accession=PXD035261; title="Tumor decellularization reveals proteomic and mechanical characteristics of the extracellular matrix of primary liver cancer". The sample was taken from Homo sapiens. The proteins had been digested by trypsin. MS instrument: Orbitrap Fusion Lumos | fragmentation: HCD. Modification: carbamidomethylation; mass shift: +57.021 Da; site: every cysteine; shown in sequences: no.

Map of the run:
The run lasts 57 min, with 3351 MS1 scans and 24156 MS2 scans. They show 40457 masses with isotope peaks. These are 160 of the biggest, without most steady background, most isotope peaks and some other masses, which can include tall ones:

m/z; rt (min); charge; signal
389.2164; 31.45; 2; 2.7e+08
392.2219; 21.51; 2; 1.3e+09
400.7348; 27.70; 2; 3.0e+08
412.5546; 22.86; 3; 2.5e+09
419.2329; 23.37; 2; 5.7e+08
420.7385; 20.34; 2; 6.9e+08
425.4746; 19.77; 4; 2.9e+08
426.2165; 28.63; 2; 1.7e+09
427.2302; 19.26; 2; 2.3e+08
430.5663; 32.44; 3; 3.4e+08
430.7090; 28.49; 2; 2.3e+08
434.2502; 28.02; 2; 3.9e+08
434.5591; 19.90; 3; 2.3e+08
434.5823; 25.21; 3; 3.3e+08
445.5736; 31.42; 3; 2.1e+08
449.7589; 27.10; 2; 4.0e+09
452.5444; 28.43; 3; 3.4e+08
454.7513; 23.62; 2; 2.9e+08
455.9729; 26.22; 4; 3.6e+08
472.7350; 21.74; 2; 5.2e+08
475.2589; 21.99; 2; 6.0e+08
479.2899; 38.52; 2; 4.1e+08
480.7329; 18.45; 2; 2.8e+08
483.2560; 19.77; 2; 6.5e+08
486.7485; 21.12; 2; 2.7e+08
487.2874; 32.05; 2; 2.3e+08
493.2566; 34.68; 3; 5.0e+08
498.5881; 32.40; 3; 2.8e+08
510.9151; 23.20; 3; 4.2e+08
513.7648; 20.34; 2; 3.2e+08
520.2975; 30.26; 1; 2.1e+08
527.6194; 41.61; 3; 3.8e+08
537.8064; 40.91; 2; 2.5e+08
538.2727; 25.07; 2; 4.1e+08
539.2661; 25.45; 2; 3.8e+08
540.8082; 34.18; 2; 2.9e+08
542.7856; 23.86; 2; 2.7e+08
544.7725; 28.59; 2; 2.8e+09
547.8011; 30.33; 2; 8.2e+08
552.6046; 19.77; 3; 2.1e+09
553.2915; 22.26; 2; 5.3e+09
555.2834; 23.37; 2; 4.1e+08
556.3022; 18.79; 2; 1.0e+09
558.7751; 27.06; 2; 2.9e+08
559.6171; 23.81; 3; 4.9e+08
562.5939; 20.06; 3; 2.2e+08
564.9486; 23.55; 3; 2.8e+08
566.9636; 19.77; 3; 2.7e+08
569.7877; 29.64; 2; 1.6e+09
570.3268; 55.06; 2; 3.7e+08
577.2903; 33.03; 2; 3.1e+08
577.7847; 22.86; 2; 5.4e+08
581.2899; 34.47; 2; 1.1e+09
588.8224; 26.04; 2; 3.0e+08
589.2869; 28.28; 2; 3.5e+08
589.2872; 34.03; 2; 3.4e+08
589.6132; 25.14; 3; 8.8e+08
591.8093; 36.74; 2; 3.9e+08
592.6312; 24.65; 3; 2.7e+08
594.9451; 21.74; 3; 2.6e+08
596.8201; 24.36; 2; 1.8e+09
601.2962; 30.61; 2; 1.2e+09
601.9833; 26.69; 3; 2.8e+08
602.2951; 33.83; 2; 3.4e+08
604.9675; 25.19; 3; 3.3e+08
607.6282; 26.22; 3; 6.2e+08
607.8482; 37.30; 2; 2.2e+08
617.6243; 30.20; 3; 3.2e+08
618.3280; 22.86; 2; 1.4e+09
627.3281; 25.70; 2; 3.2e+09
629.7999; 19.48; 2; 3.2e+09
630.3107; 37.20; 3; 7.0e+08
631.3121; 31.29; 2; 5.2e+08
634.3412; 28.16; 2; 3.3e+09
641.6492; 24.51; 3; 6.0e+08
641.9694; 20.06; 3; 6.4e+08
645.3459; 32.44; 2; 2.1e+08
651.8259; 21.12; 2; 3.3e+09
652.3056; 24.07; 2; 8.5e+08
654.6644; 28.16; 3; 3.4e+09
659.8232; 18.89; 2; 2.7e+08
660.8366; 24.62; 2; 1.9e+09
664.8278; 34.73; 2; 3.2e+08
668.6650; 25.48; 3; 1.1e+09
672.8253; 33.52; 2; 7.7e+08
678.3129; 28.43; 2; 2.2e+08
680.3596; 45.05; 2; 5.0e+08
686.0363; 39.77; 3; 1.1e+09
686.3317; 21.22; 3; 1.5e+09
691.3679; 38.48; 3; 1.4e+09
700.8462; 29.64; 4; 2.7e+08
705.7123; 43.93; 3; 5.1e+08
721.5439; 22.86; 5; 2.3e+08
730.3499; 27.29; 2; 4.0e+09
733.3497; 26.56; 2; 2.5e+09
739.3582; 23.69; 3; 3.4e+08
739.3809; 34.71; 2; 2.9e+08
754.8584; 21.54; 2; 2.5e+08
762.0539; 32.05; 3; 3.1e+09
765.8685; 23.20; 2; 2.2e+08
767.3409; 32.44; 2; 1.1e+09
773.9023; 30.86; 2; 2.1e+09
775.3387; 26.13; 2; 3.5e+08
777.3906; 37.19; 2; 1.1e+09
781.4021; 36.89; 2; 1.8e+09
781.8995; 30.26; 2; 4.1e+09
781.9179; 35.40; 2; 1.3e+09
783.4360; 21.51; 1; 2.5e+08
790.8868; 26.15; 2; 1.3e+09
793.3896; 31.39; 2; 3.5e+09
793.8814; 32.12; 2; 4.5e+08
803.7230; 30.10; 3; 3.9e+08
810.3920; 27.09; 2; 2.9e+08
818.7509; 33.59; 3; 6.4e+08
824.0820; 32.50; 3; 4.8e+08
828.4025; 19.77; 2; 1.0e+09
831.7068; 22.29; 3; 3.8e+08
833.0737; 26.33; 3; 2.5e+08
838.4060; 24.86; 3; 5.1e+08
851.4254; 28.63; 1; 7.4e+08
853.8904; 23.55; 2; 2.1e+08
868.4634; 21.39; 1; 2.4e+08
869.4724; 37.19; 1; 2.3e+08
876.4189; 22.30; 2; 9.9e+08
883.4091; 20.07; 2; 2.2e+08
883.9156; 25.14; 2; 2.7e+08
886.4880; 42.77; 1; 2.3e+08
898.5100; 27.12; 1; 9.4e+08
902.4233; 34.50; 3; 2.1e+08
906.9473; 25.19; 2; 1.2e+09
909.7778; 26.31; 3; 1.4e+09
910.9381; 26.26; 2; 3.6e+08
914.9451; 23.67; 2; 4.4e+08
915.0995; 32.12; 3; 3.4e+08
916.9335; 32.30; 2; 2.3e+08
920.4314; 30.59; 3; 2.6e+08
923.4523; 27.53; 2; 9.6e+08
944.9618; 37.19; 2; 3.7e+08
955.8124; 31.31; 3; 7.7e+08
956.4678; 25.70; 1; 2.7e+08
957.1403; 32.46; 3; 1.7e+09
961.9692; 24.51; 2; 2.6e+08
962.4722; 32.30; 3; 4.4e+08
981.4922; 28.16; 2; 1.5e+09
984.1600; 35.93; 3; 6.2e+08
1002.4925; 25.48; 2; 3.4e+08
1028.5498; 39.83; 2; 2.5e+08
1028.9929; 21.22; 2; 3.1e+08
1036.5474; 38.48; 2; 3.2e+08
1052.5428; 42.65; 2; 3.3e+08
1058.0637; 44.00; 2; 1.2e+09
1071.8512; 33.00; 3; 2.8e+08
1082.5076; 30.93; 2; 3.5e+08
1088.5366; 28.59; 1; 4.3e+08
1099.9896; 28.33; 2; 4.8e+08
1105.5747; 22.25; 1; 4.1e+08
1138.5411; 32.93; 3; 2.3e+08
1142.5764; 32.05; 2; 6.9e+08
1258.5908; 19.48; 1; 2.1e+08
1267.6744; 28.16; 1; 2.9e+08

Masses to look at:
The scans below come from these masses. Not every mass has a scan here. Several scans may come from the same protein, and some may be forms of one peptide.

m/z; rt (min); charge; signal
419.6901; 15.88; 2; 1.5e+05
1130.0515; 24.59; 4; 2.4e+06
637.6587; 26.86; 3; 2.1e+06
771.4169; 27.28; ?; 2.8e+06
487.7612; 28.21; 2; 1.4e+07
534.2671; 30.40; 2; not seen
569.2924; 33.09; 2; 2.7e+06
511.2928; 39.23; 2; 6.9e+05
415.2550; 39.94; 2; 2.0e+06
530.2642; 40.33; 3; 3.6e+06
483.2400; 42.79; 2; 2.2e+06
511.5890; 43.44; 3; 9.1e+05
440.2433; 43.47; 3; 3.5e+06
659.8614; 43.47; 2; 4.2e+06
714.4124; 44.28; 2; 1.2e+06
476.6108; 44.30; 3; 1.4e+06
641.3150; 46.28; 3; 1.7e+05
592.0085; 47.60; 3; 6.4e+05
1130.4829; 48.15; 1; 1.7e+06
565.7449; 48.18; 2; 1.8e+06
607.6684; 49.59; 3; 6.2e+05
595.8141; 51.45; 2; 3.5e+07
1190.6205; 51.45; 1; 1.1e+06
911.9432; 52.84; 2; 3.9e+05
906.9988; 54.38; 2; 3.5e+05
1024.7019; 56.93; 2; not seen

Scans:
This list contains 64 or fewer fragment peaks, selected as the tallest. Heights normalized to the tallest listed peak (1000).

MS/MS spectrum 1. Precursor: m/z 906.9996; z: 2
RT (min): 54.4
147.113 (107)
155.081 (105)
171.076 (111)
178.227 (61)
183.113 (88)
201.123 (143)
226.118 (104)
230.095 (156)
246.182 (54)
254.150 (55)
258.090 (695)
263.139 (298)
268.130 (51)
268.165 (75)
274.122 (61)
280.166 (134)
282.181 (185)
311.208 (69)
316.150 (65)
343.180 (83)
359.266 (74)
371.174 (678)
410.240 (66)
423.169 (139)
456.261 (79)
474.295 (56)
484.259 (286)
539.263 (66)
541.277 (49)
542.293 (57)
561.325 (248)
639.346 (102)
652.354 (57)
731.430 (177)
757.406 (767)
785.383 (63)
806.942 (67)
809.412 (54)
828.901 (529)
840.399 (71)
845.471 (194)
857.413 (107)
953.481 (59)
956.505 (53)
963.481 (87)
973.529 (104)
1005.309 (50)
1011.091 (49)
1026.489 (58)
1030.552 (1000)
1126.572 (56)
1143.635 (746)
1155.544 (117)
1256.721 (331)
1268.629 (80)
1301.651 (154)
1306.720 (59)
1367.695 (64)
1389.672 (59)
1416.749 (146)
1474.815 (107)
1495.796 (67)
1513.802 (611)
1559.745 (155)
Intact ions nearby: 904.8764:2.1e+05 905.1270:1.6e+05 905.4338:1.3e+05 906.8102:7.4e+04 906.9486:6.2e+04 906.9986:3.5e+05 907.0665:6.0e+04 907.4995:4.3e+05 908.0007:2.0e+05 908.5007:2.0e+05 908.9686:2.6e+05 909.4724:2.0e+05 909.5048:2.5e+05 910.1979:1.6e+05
Peak labels:
ion	m/z
y1	147.11
y2	246.18
y3	359.27
y4	474.30
y5	561.33
y7	731.43
y8	845.47
y9	973.53
y10	1030.55
y11	1143.64
y12	1256.72
y13	1416.75
y14	1513.80
y14++	757.41
y15++	806.94
b2	201.12
y9-NH3	956.51
y14-H2O	1495.80
b2-H2O	183.11
b3-H2O	282.18
b5-H2O	539.26
b6-H2O	652.35
internal PC-CO	230.10
internal PC	258.09
internal CI	274.12
internal ISD	316.15
internal PCI	371.17
internal PCIL	484.26
internal PCILG	541.28
What it could be: {"LSVPCILGQNGISDLVK": "confident"}

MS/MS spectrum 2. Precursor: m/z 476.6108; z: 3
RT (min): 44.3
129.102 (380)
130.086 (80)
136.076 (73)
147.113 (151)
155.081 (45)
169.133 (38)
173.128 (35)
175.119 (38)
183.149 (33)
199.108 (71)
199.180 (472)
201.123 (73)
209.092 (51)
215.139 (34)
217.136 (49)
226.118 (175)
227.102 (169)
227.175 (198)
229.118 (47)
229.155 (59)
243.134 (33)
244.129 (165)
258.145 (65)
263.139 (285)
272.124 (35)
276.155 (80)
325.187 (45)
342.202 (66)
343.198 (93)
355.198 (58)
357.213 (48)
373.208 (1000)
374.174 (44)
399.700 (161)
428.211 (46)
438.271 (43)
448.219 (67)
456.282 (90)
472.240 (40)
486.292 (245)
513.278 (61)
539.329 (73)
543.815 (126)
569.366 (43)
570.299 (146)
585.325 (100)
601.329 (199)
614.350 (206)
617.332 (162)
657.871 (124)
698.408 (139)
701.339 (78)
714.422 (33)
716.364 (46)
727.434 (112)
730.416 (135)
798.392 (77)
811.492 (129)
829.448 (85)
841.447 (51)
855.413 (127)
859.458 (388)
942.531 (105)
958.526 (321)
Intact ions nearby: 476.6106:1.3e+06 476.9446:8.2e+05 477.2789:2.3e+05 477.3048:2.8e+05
Peak labels:
ion	m/z
y1	147.11
y2	276.16
y3	373.21
y4	486.29
y5	617.33
y6	730.42
y7	859.46
y8	958.53
y9++	543.82
y10++	601.33
y11++	657.87
b2	227.18
b3	342.20
b5	569.37
b6	698.41
b7	811.49
b8	942.53
y1-H2O	129.10
y1-NH3	130.09
y2-H2O	258.15
y3-H2O	355.20
y7-H2O	841.45
a2	199.18
internal PE-CO	199.11
internal LD-CO	201.12
internal PE-H2O	209.09
internal EL-CO	215.14
internal PE	227.10
internal LD	229.12
internal EL	243.13
internal DK	244.13
internal DKV	343.20
internal LDK	357.21
internal ELM	374.17
internal LDKV	456.28
internal DKVE	472.24
What it could be: {"LLDKVELMLPEK": "confident"}

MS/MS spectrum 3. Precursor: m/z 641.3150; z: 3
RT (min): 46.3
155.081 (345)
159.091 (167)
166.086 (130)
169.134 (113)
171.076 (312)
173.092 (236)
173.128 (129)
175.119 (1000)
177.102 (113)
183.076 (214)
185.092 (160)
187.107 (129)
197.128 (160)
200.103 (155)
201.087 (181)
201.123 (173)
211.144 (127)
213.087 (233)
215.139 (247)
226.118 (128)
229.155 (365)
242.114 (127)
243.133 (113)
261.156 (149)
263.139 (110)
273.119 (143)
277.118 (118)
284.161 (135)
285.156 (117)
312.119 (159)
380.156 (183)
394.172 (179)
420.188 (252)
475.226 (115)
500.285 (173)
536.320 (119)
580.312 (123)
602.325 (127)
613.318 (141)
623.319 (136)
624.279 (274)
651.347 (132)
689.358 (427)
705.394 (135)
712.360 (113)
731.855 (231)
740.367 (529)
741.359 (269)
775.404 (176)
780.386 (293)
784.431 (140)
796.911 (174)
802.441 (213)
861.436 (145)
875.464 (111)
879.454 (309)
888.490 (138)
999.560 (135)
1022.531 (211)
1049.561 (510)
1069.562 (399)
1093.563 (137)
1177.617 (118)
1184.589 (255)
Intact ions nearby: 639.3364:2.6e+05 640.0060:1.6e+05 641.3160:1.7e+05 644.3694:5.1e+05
Peak labels:
ion	m/z
y2	261.16
y4	536.32
y5	651.35
y6	780.39
y7	879.45
y9	1049.56
y10	1177.62
y13++	740.37
y14++	796.91
y15++	861.44
b2	201.09
y10-H2O++	580.31
y13-NH3++	731.86
b2-H2O	183.08
b3-H2O	312.12
a2	173.09
internal LGN	285.16
What it could be: {"EAELGNMQGLVEDFKNK": "confident"}

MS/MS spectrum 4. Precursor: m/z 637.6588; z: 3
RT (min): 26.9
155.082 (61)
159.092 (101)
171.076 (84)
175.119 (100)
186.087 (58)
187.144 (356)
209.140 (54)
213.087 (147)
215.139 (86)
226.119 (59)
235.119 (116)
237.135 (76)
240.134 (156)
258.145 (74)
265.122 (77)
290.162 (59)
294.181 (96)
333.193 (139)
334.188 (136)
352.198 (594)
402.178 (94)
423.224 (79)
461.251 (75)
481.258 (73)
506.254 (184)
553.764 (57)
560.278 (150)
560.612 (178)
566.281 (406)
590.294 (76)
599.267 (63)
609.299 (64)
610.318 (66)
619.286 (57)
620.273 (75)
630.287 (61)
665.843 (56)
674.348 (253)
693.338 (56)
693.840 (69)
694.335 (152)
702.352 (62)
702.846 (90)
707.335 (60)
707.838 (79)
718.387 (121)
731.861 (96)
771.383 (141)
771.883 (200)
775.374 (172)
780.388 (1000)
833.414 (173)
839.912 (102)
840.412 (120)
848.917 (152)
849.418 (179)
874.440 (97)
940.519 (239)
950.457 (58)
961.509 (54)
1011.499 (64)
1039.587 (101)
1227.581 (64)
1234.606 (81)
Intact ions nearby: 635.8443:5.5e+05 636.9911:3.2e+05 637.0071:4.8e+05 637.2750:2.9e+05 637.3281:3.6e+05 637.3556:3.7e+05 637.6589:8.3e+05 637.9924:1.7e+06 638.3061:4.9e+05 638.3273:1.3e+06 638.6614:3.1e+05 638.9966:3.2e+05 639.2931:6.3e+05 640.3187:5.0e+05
Peak labels:
ion	m/z
y2	333.19
y3	461.25
y4	590.29
y5	718.39
y6	833.41
y7	961.51
y7++	481.26
y10	1234.61
y11++	674.35
y12++	731.86
y13++	780.39
y14++	848.92
y14+++	566.28
b2	215.14
b3	352.20
b9	950.46
y10-NH3++	609.30
y13-H2O++	771.38
y14-H2O++	839.91
y14-NH3++	840.41
b3-H2O	334.19
a2	187.14
internal PD	213.09
internal HP	235.12
internal KE-H2O	240.13
internal KE	258.15
internal PDLGTD	599.27
immonium W	159.09
y13-H2O++ isotope	771.88
y14++ isotope	849.42
What it could be: {"TLHPDLGTDKDKEQWK": "confident"}

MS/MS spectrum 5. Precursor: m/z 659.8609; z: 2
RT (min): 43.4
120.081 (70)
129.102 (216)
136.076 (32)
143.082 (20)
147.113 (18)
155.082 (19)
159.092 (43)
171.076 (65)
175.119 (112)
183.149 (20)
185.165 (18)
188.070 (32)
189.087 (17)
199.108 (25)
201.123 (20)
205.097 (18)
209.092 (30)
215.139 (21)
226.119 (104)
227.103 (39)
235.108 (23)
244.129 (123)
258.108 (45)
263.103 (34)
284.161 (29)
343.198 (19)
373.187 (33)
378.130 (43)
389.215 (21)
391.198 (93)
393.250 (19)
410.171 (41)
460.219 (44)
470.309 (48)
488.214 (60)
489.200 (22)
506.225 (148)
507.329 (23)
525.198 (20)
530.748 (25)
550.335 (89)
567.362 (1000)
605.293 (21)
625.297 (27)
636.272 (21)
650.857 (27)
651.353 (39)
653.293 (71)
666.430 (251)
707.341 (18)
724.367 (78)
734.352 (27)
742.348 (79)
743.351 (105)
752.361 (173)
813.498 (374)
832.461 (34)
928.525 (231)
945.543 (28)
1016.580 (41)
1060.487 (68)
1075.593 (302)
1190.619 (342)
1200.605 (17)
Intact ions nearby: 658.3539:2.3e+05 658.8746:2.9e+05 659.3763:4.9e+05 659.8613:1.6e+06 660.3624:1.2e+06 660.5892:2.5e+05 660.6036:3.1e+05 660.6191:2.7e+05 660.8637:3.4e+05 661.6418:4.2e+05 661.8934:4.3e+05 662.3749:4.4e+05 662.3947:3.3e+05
Peak labels:
ion	m/z
y1	175.12
y4	470.31
y5	567.36
y6	666.43
y7	813.50
y8	928.53
y9	1075.59
y10	1190.62
b2	244.13
b3	391.20
b4	506.23
b5	653.29
b6	752.36
y5-NH3	550.34
b2-H2O	226.12
b2-NH3	227.10
b3-H2O	373.19
b4-H2O	488.21
b4-NH3	489.20
b5-NH3	636.27
b6-H2O	734.35
a5	625.30
a6	724.37
parent-H2O++	650.86
parent-NH3++	651.35
internal DF-CO	235.11
internal DF	263.10
internal DFD	378.13
internal VPPV	393.25
internal FDF	410.17
internal DFDF	525.20
immonium F	120.08
What it could be: {"KDFDFVPPVVR": "confident"}

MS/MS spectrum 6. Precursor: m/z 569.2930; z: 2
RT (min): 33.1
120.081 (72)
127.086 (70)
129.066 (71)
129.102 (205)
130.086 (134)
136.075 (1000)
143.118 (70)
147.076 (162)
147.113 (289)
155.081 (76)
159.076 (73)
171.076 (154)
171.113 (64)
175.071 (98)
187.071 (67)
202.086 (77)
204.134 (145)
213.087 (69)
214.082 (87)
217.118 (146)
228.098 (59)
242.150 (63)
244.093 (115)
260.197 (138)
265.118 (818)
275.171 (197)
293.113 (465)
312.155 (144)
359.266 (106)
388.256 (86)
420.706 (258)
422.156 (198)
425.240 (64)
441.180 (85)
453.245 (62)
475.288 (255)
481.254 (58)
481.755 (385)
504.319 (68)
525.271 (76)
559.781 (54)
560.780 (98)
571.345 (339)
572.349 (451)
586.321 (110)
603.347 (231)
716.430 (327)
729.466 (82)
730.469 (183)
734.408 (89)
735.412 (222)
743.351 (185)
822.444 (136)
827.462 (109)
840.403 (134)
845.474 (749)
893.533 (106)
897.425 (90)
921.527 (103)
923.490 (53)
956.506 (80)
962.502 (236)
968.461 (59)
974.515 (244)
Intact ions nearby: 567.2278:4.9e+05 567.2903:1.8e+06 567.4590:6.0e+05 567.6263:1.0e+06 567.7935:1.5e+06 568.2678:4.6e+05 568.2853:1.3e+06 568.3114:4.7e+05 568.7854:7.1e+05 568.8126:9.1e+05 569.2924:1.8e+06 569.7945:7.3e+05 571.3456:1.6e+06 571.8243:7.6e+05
Peak labels:
ion	m/z
y1	147.11
y2	204.13
y3	275.17
y4	388.26
y5	475.29
y6	603.35
y7	716.43
y8	845.47
y9	974.52
b2	293.11
b3	422.16
y1-H2O	129.10
y1-NH3	130.09
y6-NH3	586.32
y8-H2O	827.46
y9-H2O	956.51
a2	265.12
parent-NH3++	560.78
internal AG	129.07
internal LQ	242.15
immonium Y	136.08
What it could be: {"YEELQSLAGK": "confident"}

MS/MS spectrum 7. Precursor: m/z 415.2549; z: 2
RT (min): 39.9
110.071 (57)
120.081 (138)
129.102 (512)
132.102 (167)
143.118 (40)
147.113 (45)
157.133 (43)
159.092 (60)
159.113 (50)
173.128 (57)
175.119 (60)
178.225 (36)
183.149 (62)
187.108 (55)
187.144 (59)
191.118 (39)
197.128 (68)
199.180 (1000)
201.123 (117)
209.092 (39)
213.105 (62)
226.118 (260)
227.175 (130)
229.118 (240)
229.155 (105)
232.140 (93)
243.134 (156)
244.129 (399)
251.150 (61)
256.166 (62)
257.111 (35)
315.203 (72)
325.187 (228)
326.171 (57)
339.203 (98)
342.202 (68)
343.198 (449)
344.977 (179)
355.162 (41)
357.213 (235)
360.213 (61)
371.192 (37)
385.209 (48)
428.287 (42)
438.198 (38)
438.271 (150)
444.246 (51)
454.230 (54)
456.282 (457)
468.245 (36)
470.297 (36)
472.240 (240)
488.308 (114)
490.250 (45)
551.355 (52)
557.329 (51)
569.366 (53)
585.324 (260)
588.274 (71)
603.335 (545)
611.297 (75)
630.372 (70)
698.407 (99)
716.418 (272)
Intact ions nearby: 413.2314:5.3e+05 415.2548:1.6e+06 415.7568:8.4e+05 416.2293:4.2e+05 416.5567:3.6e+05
Against scan 2, the neutral mass is about 598.32 Da lighter. Shared peaks include scan 2's b2, b3, b5 and b6. Moved by the same mass: that scan's y6 to 132.10 (y1 here), y8 to 360.21 (y3 here).
Peak labels:
ion	m/z
y1	132.10
y3	360.21
y4	488.31
y5	603.34
y6	716.42
b2	227.18
b3	342.20
b4	470.30
b5	569.37
b6	698.41
y2-H2O	243.13
y5-H2O	585.32
b5-H2O	551.36
a2	199.18
internal DKV	343.20
internal LDK	357.21
internal LDKV	456.28
internal DKVE	472.24
What it could be: {"LLDKVEL": "confident"}

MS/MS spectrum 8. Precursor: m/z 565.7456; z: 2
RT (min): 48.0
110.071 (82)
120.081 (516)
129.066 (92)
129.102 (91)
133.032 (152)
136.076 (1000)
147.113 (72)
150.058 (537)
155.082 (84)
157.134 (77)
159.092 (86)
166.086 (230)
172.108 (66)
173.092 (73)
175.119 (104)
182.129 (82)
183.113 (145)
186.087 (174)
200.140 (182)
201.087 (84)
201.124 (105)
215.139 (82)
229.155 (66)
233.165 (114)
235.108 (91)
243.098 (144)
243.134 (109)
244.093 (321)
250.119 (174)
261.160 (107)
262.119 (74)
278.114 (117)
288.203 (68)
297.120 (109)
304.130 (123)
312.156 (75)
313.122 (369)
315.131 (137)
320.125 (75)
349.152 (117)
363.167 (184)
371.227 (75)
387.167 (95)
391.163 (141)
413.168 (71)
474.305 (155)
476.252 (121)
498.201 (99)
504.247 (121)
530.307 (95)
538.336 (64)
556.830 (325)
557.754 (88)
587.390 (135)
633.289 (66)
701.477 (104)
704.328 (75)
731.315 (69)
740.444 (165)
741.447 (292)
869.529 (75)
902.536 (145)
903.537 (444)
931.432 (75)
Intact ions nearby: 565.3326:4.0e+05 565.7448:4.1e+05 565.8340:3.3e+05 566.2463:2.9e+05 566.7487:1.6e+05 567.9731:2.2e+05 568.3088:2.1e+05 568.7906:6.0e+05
Peak labels:
ion	m/z
y1	150.06
y2	313.12
y4	498.20
b2	129.07
b3	244.09
b4	391.16
b5	504.25
b6	633.29
b7	704.33
a4	363.17
a5	476.25
internal EAN-H2O	297.12
internal EAN	315.13
internal GDF	320.13
internal ANY	349.15
immonium F	120.08
immonium Y	136.08
What it could be: {"AGDFLEANYM": "confident"}

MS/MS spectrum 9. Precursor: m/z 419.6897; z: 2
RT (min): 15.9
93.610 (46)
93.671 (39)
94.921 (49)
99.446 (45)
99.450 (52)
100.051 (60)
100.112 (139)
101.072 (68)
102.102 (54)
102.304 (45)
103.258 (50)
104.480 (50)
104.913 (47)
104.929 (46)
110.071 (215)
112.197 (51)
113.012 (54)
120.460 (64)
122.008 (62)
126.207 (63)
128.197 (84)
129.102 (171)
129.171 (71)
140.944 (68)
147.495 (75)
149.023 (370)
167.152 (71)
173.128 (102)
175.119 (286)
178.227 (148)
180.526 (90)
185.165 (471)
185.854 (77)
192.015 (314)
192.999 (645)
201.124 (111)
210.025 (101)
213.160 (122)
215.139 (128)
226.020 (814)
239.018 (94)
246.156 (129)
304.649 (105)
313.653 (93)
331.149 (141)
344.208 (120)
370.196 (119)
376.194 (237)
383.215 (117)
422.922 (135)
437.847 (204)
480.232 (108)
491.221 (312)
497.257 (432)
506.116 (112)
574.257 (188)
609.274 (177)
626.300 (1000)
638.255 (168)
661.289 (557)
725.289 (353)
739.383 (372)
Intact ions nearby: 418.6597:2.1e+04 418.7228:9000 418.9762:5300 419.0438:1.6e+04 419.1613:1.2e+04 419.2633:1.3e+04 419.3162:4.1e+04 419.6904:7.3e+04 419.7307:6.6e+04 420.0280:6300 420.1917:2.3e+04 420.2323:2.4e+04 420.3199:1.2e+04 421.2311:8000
Peak labels:
ion	m/z
y1	175.12
y3	376.19
y4	491.22
y5	638.26
y6	725.29
b2	201.12
y5-CH4SO	574.26
y6-CH4SO	661.29
a2	173.13
What it could be: {"LSM[+15.9949]DNSR": "fairly confident"}

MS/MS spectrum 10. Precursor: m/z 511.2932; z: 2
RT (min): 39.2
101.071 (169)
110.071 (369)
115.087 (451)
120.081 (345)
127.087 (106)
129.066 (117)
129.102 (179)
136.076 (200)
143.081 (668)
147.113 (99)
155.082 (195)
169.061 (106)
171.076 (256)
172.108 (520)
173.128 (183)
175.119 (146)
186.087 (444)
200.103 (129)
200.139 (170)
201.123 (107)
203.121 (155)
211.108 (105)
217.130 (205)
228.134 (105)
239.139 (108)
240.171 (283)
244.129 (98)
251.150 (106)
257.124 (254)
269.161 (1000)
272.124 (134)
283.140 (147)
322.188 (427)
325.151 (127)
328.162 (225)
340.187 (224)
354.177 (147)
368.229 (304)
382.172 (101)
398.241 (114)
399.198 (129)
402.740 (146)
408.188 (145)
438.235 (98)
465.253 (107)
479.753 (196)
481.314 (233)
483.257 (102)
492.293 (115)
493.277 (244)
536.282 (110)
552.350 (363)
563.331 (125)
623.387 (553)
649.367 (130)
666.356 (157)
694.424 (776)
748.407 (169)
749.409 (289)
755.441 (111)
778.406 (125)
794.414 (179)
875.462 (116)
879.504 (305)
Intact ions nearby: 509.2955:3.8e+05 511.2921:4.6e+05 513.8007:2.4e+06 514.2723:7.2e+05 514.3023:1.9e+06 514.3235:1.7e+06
Peak labels:
ion	m/z
y2	269.16
y3	368.23
y4	481.31
y5	552.35
y6	623.39
y7	694.42
y9	879.50
b2	143.08
b3	200.10
b4	328.16
b5	399.20
y2-H2O	251.15
b5-NH3	382.17
a2	115.09
a3	172.11
internal AG	129.07
internal GQ	186.09
internal AGQ	257.12
immonium Q	101.07
immonium H	110.07
What it could be: {"AAGQAAALVHI": "confident"}

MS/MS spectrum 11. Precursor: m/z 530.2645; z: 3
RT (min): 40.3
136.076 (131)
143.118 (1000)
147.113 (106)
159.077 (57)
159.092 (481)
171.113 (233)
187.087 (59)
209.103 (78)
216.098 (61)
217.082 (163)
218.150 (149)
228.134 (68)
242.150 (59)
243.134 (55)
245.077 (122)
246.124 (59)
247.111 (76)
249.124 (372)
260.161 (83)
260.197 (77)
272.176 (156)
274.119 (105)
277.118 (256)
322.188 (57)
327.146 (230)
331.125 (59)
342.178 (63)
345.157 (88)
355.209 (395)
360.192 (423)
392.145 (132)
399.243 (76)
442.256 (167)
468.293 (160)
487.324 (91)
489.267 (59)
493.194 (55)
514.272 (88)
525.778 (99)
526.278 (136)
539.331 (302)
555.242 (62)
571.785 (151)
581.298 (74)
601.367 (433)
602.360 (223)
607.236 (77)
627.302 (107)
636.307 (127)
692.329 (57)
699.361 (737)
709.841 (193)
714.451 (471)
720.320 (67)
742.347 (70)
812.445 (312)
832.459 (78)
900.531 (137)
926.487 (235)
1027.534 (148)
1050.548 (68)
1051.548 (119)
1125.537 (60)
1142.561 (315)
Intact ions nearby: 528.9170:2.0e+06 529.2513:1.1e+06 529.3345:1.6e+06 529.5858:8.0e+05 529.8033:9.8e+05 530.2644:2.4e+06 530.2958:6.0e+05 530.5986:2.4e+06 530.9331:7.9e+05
Peak labels:
ion	m/z
y1	147.11
y2	218.15
y3	355.21
y4	468.29
y5	539.33
y6	699.36
y7	812.45
y8	926.49
y9	1027.53
y9++	514.27
y10	1142.56
y10++	571.79
y11++	636.31
y12++	709.84
b2	171.11
y10-NH3	1125.54
y11-H2O++	627.30
a2	143.12
internal HA	209.10
internal TN	216.10
internal DT	217.08
internal NL	228.13
internal ED	245.08
internal FE-CO	249.12
internal FE	277.12
internal AIH	322.19
internal DTN	331.13
internal LCA	345.16
internal FED	392.15
internal FEDT	493.19
What it could be: {"GLFEDTNLCAIHAK": "confident"}

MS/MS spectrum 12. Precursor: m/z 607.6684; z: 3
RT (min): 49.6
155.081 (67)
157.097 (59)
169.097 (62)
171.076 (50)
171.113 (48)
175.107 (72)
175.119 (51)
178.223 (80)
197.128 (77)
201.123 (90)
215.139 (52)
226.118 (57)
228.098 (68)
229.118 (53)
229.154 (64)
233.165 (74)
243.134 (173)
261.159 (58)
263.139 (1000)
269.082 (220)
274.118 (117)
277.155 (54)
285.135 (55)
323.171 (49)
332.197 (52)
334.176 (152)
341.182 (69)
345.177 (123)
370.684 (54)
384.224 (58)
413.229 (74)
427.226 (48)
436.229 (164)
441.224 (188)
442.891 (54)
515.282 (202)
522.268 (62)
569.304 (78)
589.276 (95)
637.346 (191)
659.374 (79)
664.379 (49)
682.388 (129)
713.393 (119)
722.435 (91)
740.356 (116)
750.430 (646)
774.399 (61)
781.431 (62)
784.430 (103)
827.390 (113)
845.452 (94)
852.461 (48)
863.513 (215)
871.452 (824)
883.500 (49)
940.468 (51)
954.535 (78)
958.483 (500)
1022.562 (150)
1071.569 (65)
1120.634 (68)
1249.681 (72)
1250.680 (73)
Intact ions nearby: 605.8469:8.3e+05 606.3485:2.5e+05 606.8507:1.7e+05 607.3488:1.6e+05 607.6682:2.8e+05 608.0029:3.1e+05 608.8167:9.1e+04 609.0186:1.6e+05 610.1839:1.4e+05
Peak labels:
ion	m/z
y5	659.37
y6	774.40
y7	871.45
y7++	436.23
y8	958.48
y9	1071.57
b2	157.10
b4	441.22
b6	637.35
b7	750.43
b8	863.51
b15++	845.45
y2-H2O	243.13
y7-H2O++	427.23
y8-H2O	940.47
a4	413.23
a7	722.44
internal PV	197.13
internal IS	201.12
internal FH	285.14
internal PDRIEE	740.36
What it could be: {"GVFHPVIISPDRIEEL": "confident"}

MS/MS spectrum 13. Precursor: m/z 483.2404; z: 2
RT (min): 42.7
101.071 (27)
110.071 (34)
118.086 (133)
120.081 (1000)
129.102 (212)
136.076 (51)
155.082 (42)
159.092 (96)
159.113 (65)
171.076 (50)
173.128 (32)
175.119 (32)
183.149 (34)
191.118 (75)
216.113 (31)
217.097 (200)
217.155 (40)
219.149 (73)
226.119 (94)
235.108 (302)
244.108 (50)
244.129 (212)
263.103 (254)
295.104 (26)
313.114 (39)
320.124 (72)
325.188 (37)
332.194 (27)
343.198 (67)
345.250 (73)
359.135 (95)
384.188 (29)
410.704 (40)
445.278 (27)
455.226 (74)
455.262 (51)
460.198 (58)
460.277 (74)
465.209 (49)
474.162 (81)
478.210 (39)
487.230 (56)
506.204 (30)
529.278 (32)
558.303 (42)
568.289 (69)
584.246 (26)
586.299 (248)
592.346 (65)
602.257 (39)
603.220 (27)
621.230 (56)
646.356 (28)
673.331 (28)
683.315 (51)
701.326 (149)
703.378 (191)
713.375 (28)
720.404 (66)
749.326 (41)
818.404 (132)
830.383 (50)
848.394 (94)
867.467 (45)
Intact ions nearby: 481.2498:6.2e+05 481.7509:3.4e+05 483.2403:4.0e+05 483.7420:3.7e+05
Peak labels:
ion	m/z
y1	118.09
y2	217.16
y3	345.25
y4	460.28
y5	646.36
y6	703.38
y7	818.40
b2	263.10
b3	320.12
b4	506.20
b5	621.23
b6	749.33
b7	848.39
b5-H2O	603.22
b7-H2O	830.38
a2	235.11
a4	478.21
internal GW-CO	216.11
internal GW	244.11
internal DK	244.13
internal DKV	343.20
internal DGW	359.14
internal DGWD	474.16
internal GWDK	487.23
internal WDKV	529.28
immonium F	120.08
immonium W	159.09
What it could be: {"FDGWDKVV": "confident"}

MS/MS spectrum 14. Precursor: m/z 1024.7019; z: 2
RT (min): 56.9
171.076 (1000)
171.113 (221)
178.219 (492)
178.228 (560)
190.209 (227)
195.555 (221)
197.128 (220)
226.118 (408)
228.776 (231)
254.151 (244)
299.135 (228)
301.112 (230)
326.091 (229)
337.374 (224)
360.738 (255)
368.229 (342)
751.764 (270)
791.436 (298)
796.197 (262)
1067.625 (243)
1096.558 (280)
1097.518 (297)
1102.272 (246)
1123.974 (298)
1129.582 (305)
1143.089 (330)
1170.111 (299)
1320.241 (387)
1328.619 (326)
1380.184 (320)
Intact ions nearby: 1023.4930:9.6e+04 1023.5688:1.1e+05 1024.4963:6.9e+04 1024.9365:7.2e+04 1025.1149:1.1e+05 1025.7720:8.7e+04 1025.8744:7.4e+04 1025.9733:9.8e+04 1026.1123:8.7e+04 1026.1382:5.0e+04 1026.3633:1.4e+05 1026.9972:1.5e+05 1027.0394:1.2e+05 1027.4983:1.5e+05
Peak labels: none made
What it could be: no reliable match

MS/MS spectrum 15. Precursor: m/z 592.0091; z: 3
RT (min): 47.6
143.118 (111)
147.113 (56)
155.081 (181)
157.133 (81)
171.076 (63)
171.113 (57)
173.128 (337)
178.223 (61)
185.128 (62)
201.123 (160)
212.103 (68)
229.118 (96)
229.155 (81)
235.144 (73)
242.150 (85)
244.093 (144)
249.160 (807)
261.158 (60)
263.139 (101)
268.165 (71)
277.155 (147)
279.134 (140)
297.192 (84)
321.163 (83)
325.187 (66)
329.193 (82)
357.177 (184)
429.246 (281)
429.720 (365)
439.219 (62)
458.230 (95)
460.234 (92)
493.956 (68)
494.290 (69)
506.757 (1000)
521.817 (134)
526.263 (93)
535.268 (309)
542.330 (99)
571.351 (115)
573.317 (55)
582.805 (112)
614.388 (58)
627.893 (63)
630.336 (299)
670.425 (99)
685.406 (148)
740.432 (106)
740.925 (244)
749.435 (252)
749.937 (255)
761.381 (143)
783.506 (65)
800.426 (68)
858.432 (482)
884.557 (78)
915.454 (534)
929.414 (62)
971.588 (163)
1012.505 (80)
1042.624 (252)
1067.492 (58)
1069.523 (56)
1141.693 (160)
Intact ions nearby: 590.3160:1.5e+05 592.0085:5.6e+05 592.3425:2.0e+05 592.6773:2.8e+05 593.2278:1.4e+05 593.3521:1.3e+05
Peak labels:
ion	m/z
y1	147.11
y2	261.16
y4	429.25
y5	542.33
y6	670.43
y7	783.51
y8	884.56
y9	971.59
y10	1042.62
y10++	521.82
y11	1141.69
y11++	571.35
y12++	627.89
y13++	685.41
y14++	749.44
b2	277.16
y14-H2O++	740.43
y14-NH3++	740.93
a2	249.16
internal IQD	357.18
y14++ isotope	749.94
What it could be: {"YIQDIVASTLKLPANK": "confident"}

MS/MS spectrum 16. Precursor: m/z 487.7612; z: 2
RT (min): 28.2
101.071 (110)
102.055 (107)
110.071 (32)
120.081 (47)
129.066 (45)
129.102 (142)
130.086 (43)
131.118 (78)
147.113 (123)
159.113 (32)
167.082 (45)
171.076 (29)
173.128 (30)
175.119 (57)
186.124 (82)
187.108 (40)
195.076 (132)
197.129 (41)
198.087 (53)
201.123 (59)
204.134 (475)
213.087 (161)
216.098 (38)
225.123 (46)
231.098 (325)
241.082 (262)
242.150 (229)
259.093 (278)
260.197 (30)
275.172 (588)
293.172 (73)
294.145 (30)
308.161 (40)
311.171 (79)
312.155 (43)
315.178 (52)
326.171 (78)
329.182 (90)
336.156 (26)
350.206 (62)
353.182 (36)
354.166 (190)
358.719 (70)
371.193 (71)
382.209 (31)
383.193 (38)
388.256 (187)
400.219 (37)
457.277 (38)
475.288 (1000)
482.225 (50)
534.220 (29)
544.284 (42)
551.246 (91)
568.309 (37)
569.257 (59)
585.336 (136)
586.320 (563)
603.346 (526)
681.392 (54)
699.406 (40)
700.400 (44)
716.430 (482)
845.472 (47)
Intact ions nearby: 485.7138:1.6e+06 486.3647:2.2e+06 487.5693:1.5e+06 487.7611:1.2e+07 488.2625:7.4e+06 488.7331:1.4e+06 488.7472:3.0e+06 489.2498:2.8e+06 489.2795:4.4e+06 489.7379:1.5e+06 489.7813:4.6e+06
Against scan 6, the neutral mass is about 163.06 Da lighter. Shared peaks include scan 6's y1, y2, y3, y4, y5, y6, y7 and y8. Shifted by that mass: that scan's b3 to 259.09 (b2 here).
Peak labels:
ion	m/z
y1	147.11
y2	204.13
y3	275.17
y4	388.26
y5	475.29
y6	603.35
y7	716.43
y7++	358.72
y8	845.47
b2	259.09
y1-H2O	129.10
y1-NH3	130.09
y2-H2O	186.12
y2-NH3	187.11
y5-H2O	457.28
y6-H2O	585.34
y6-NH3	586.32
y6-H2O++	293.17
y7-NH3	699.41
y7-NH3++	350.21
b2-H2O	241.08
b3-H2O	354.17
b4-H2O	482.23
b5-H2O	569.26
a1	102.06
a2	231.10
internal AG	129.07
internal SL-CO	173.13
internal QS-H2O	198.09
internal SL	201.12
internal QS	216.10
internal LQ	242.15
internal LQS-H2O	311.17
internal LQS	329.18
internal ELQ-H2O	353.18
internal ELQ	371.19
internal QSLA	400.22
immonium Q	101.07
What it could be: {"EELQSLAGK": "confident"}

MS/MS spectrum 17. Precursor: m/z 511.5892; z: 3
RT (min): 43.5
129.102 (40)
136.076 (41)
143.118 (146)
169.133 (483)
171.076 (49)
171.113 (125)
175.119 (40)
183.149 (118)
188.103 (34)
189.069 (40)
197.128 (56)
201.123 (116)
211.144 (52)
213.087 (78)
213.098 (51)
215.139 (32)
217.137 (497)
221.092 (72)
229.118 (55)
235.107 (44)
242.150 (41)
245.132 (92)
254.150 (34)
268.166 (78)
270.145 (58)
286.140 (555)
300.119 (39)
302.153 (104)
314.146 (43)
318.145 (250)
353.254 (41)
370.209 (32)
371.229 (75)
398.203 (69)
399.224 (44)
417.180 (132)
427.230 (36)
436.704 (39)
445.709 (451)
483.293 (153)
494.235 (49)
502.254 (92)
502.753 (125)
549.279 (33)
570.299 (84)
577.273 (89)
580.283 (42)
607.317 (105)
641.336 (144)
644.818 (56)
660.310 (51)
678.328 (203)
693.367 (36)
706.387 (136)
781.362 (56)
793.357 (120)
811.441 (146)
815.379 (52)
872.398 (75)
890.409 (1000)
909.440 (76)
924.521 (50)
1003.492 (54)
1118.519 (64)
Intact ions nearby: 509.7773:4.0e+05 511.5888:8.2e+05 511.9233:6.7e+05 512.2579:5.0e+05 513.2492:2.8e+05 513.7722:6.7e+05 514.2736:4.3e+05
Peak labels:
ion	m/z
y2	213.10
y3	314.15
y4	427.23
y7	678.33
y8	793.36
y9	890.41
y9++	445.71
y10	1003.49
y10++	502.25
y11	1118.52
y13++	644.82
b2	245.13
b3	302.15
y9-H2O	872.40
y9-H2O++	436.70
a2	217.14
internal GL-CO	143.12
internal GL	171.11
internal LP-CO	183.15
internal MG	189.07
internal LT-H2O	197.13
internal LD-CO	201.12
internal LP	211.14
internal PD	213.09
internal LT	215.14
internal LD	229.12
internal GLD	286.14
internal GLDL	399.22
internal MGLD	417.18
internal PDGGHL	577.27
What it could be: {"IMGLDLPDGGHLTHG": "confident"}

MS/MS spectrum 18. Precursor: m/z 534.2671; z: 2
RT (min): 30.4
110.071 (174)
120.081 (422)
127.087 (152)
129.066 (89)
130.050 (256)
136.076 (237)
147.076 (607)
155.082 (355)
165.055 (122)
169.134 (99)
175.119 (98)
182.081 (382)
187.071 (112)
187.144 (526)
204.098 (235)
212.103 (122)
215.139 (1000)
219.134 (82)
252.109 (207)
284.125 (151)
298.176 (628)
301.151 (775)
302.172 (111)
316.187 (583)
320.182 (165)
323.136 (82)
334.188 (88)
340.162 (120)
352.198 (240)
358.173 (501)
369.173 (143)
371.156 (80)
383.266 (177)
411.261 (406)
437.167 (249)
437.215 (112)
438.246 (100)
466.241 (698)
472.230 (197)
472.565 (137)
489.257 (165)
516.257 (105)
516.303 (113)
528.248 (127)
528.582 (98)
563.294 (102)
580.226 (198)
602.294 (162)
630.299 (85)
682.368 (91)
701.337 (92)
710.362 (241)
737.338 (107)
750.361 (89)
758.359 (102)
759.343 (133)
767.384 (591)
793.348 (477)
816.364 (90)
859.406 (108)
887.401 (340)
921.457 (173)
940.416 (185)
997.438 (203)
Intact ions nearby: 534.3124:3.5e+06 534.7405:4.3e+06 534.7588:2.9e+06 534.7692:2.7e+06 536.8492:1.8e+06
Peak labels:
ion	m/z
y1	147.08
y2	204.10
y3	301.15
y4	358.17
y6	602.29
b2	215.14
b3	352.20
b4	466.24
b5	563.29
b6	710.36
b7	767.38
b9	921.46
y1-H2O	129.07
y1-NH3	130.05
y2-NH3	187.07
y3-NH3	284.13
y4-H2O	340.16
b3-H2O	334.19
b7-NH3	750.36
a2	187.14
a4	438.25
a6	682.37
internal GP-CO	127.09
internal GP	155.08
internal NP	212.10
internal HN	252.11
immonium H	110.07
immonium F	120.08
What it could be: {"ITHNPFGPGQ": "confident"}

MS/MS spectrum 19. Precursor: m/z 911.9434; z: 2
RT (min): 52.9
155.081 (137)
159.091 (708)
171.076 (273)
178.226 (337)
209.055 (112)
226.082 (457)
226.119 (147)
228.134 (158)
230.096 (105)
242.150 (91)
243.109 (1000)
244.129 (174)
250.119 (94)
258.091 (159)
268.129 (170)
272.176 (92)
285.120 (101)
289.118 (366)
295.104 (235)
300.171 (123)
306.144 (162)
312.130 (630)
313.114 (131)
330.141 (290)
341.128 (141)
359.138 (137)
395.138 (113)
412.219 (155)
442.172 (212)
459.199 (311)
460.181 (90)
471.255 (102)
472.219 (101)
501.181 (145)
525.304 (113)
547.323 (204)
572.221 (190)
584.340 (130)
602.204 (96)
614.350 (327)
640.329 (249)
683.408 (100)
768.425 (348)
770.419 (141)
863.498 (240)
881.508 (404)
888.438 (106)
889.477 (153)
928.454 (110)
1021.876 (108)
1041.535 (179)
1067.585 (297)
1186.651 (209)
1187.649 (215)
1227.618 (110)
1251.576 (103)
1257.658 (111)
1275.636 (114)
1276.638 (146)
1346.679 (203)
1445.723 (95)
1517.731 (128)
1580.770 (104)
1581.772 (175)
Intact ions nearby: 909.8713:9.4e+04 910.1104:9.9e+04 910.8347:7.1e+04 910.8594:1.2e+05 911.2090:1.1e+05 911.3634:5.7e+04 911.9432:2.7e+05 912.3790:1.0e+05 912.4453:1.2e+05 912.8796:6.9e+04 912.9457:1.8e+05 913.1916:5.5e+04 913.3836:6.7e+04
Peak labels:
ion	m/z
y2	306.14
y4	547.32
y7	889.48
y10	1186.65
y11	1346.68
y13	1580.77
b2	243.11
b3	330.14
b13	1517.73
b2-NH3	226.08
b3-H2O	312.13
b3-NH3	313.11
b4-H2O	459.20
b4-NH3	460.18
internal CPT-H2O	341.13
internal CPT	359.14
internal SFC	395.14
internal PTVN	412.22
internal NLDK	471.26
internal PTVNL	525.30
internal PTVNLD	640.33
immonium W	159.09
y10 isotope	1187.65
y13 isotope	1581.77
What it could be: {"NQSFCPTVNLDKLWT": "confident"}

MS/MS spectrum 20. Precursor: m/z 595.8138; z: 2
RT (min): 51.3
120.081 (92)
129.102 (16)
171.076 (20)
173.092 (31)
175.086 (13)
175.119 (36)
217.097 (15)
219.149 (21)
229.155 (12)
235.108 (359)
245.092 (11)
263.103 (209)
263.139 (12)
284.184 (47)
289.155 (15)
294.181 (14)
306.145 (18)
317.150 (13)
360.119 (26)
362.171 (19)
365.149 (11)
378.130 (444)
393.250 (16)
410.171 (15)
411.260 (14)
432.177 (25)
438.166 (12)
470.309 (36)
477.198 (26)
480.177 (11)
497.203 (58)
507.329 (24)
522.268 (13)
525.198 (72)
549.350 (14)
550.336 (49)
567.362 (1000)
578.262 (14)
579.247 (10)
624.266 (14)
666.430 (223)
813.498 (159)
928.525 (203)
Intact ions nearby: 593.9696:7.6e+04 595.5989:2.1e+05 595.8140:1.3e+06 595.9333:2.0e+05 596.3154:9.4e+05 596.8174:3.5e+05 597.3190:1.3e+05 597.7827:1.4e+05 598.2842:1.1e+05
Compared with scan 5, the neutral mass is about 128.09 Da lighter. Recurring here: that scan's y1, y4, y5, y6, y7 and y8. Shifted by that mass: that scan's b3 to 263.10 (b2 here), b4 to 378.13 (b3 here), b5 to 525.20 (b4 here), b6 to 624.27 (b5 here).
Peak labels:
ion	m/z
y1	175.12
y4	470.31
y5	567.36
y5++	284.18
y6	666.43
y7	813.50
y8	928.53
b2	263.10
b3	378.13
b4	525.20
b5	624.27
y5-NH3	550.34
b2-H2O	245.09
b3-H2O	360.12
a2	235.11
a4	497.20
internal VPP	294.18
internal DFV	362.17
internal VPPV	393.25
internal FDF	410.17
immonium F	120.08
What it could be: {"DFDFVPPVVR": "confident"}

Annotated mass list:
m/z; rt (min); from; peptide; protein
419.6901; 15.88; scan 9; LSM[+15.9949]DNSR; KRT8 (or a close relative)
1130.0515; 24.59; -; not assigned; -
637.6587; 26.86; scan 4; TLHPDLGTDKDKEQWK; LDHA
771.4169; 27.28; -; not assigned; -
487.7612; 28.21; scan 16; EELQSLAGK; KRT8 (or a close relative)
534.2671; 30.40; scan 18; ITHNPFGPGQ; LGALS4
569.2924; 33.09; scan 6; YEELQSLAGK; KRT8 (or a close relative)
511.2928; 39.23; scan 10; AAGQAAALVHI; AOX1
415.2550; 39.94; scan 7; LLDKVEL; MPC2 (or a close relative)
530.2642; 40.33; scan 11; GLFEDTNLCAIHAK; H3-3A (or a close relative)
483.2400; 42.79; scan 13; FDGWDKVV; LGALS4
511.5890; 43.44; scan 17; IMGLDLPDGGHLTHG; SHMT1 (or a close relative)
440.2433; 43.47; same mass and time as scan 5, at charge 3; KDFDFVPPVVR; C3
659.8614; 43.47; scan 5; KDFDFVPPVVR; C3
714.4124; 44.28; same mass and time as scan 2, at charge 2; LLDKVELMLPEK; MPC2
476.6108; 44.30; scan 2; LLDKVELMLPEK; MPC2
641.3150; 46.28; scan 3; EAELGNMQGLVEDFKNK; KRT8 (or a close relative)
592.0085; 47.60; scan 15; YIQDIVASTLKLPANK; AOX1
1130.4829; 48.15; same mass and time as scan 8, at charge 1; AGDFLEANYM; C3
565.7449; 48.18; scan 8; AGDFLEANYM; C3
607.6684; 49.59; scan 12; GVFHPVIISPDRIEEL; AOX1
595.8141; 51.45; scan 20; DFDFVPPVVR; C3
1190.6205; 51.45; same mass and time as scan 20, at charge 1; DFDFVPPVVR; C3
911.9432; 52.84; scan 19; NQSFCPTVNLDKLWT; RPL27A
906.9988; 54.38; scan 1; LSVPCILGQNGISDLVK; LDHA
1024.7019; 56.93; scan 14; not assigned; -

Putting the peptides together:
- Scans 1 and 4: 2 peptides of L-lactate dehydrogenase A chain (LDHA, P00338). These scans cover residues 213-228 and 289-305 of its 332 residues.
- Scans 2 and 7: 2 peptides of Mitochondrial pyruvate carrier 2 (MPC2, O95563). These scans cover residues 16-27 of its 127 residues. 1 of the peptides could also come from a close relative.
- Scans 3, 6, 9 and 16: 4 peptides of Keratin, type II cytoskeletal 8 (KRT8, P05787). These scans cover residues 162-178, 246-252 and 286-295 of its 483 residues. 1 of the peptides could also come from a close relative.
- Scans 5, 8 and 20: 3 peptides of Complement C3 (C3, P01024). These scans cover residues 1172-1181 and 1244-1254 of its 1663 residues.
- Scans 10, 12 and 15: 3 peptides of Aldehyde oxidase (AOX1, Q06278). These scans cover residues 279-294, 780-795 and 1022-1032 of its 1338 residues.
- Scans 13 and 18: 2 peptides of Galectin-4 (LGALS4, P56470). These scans cover residues 68-75 and 263-272 of its 323 residues.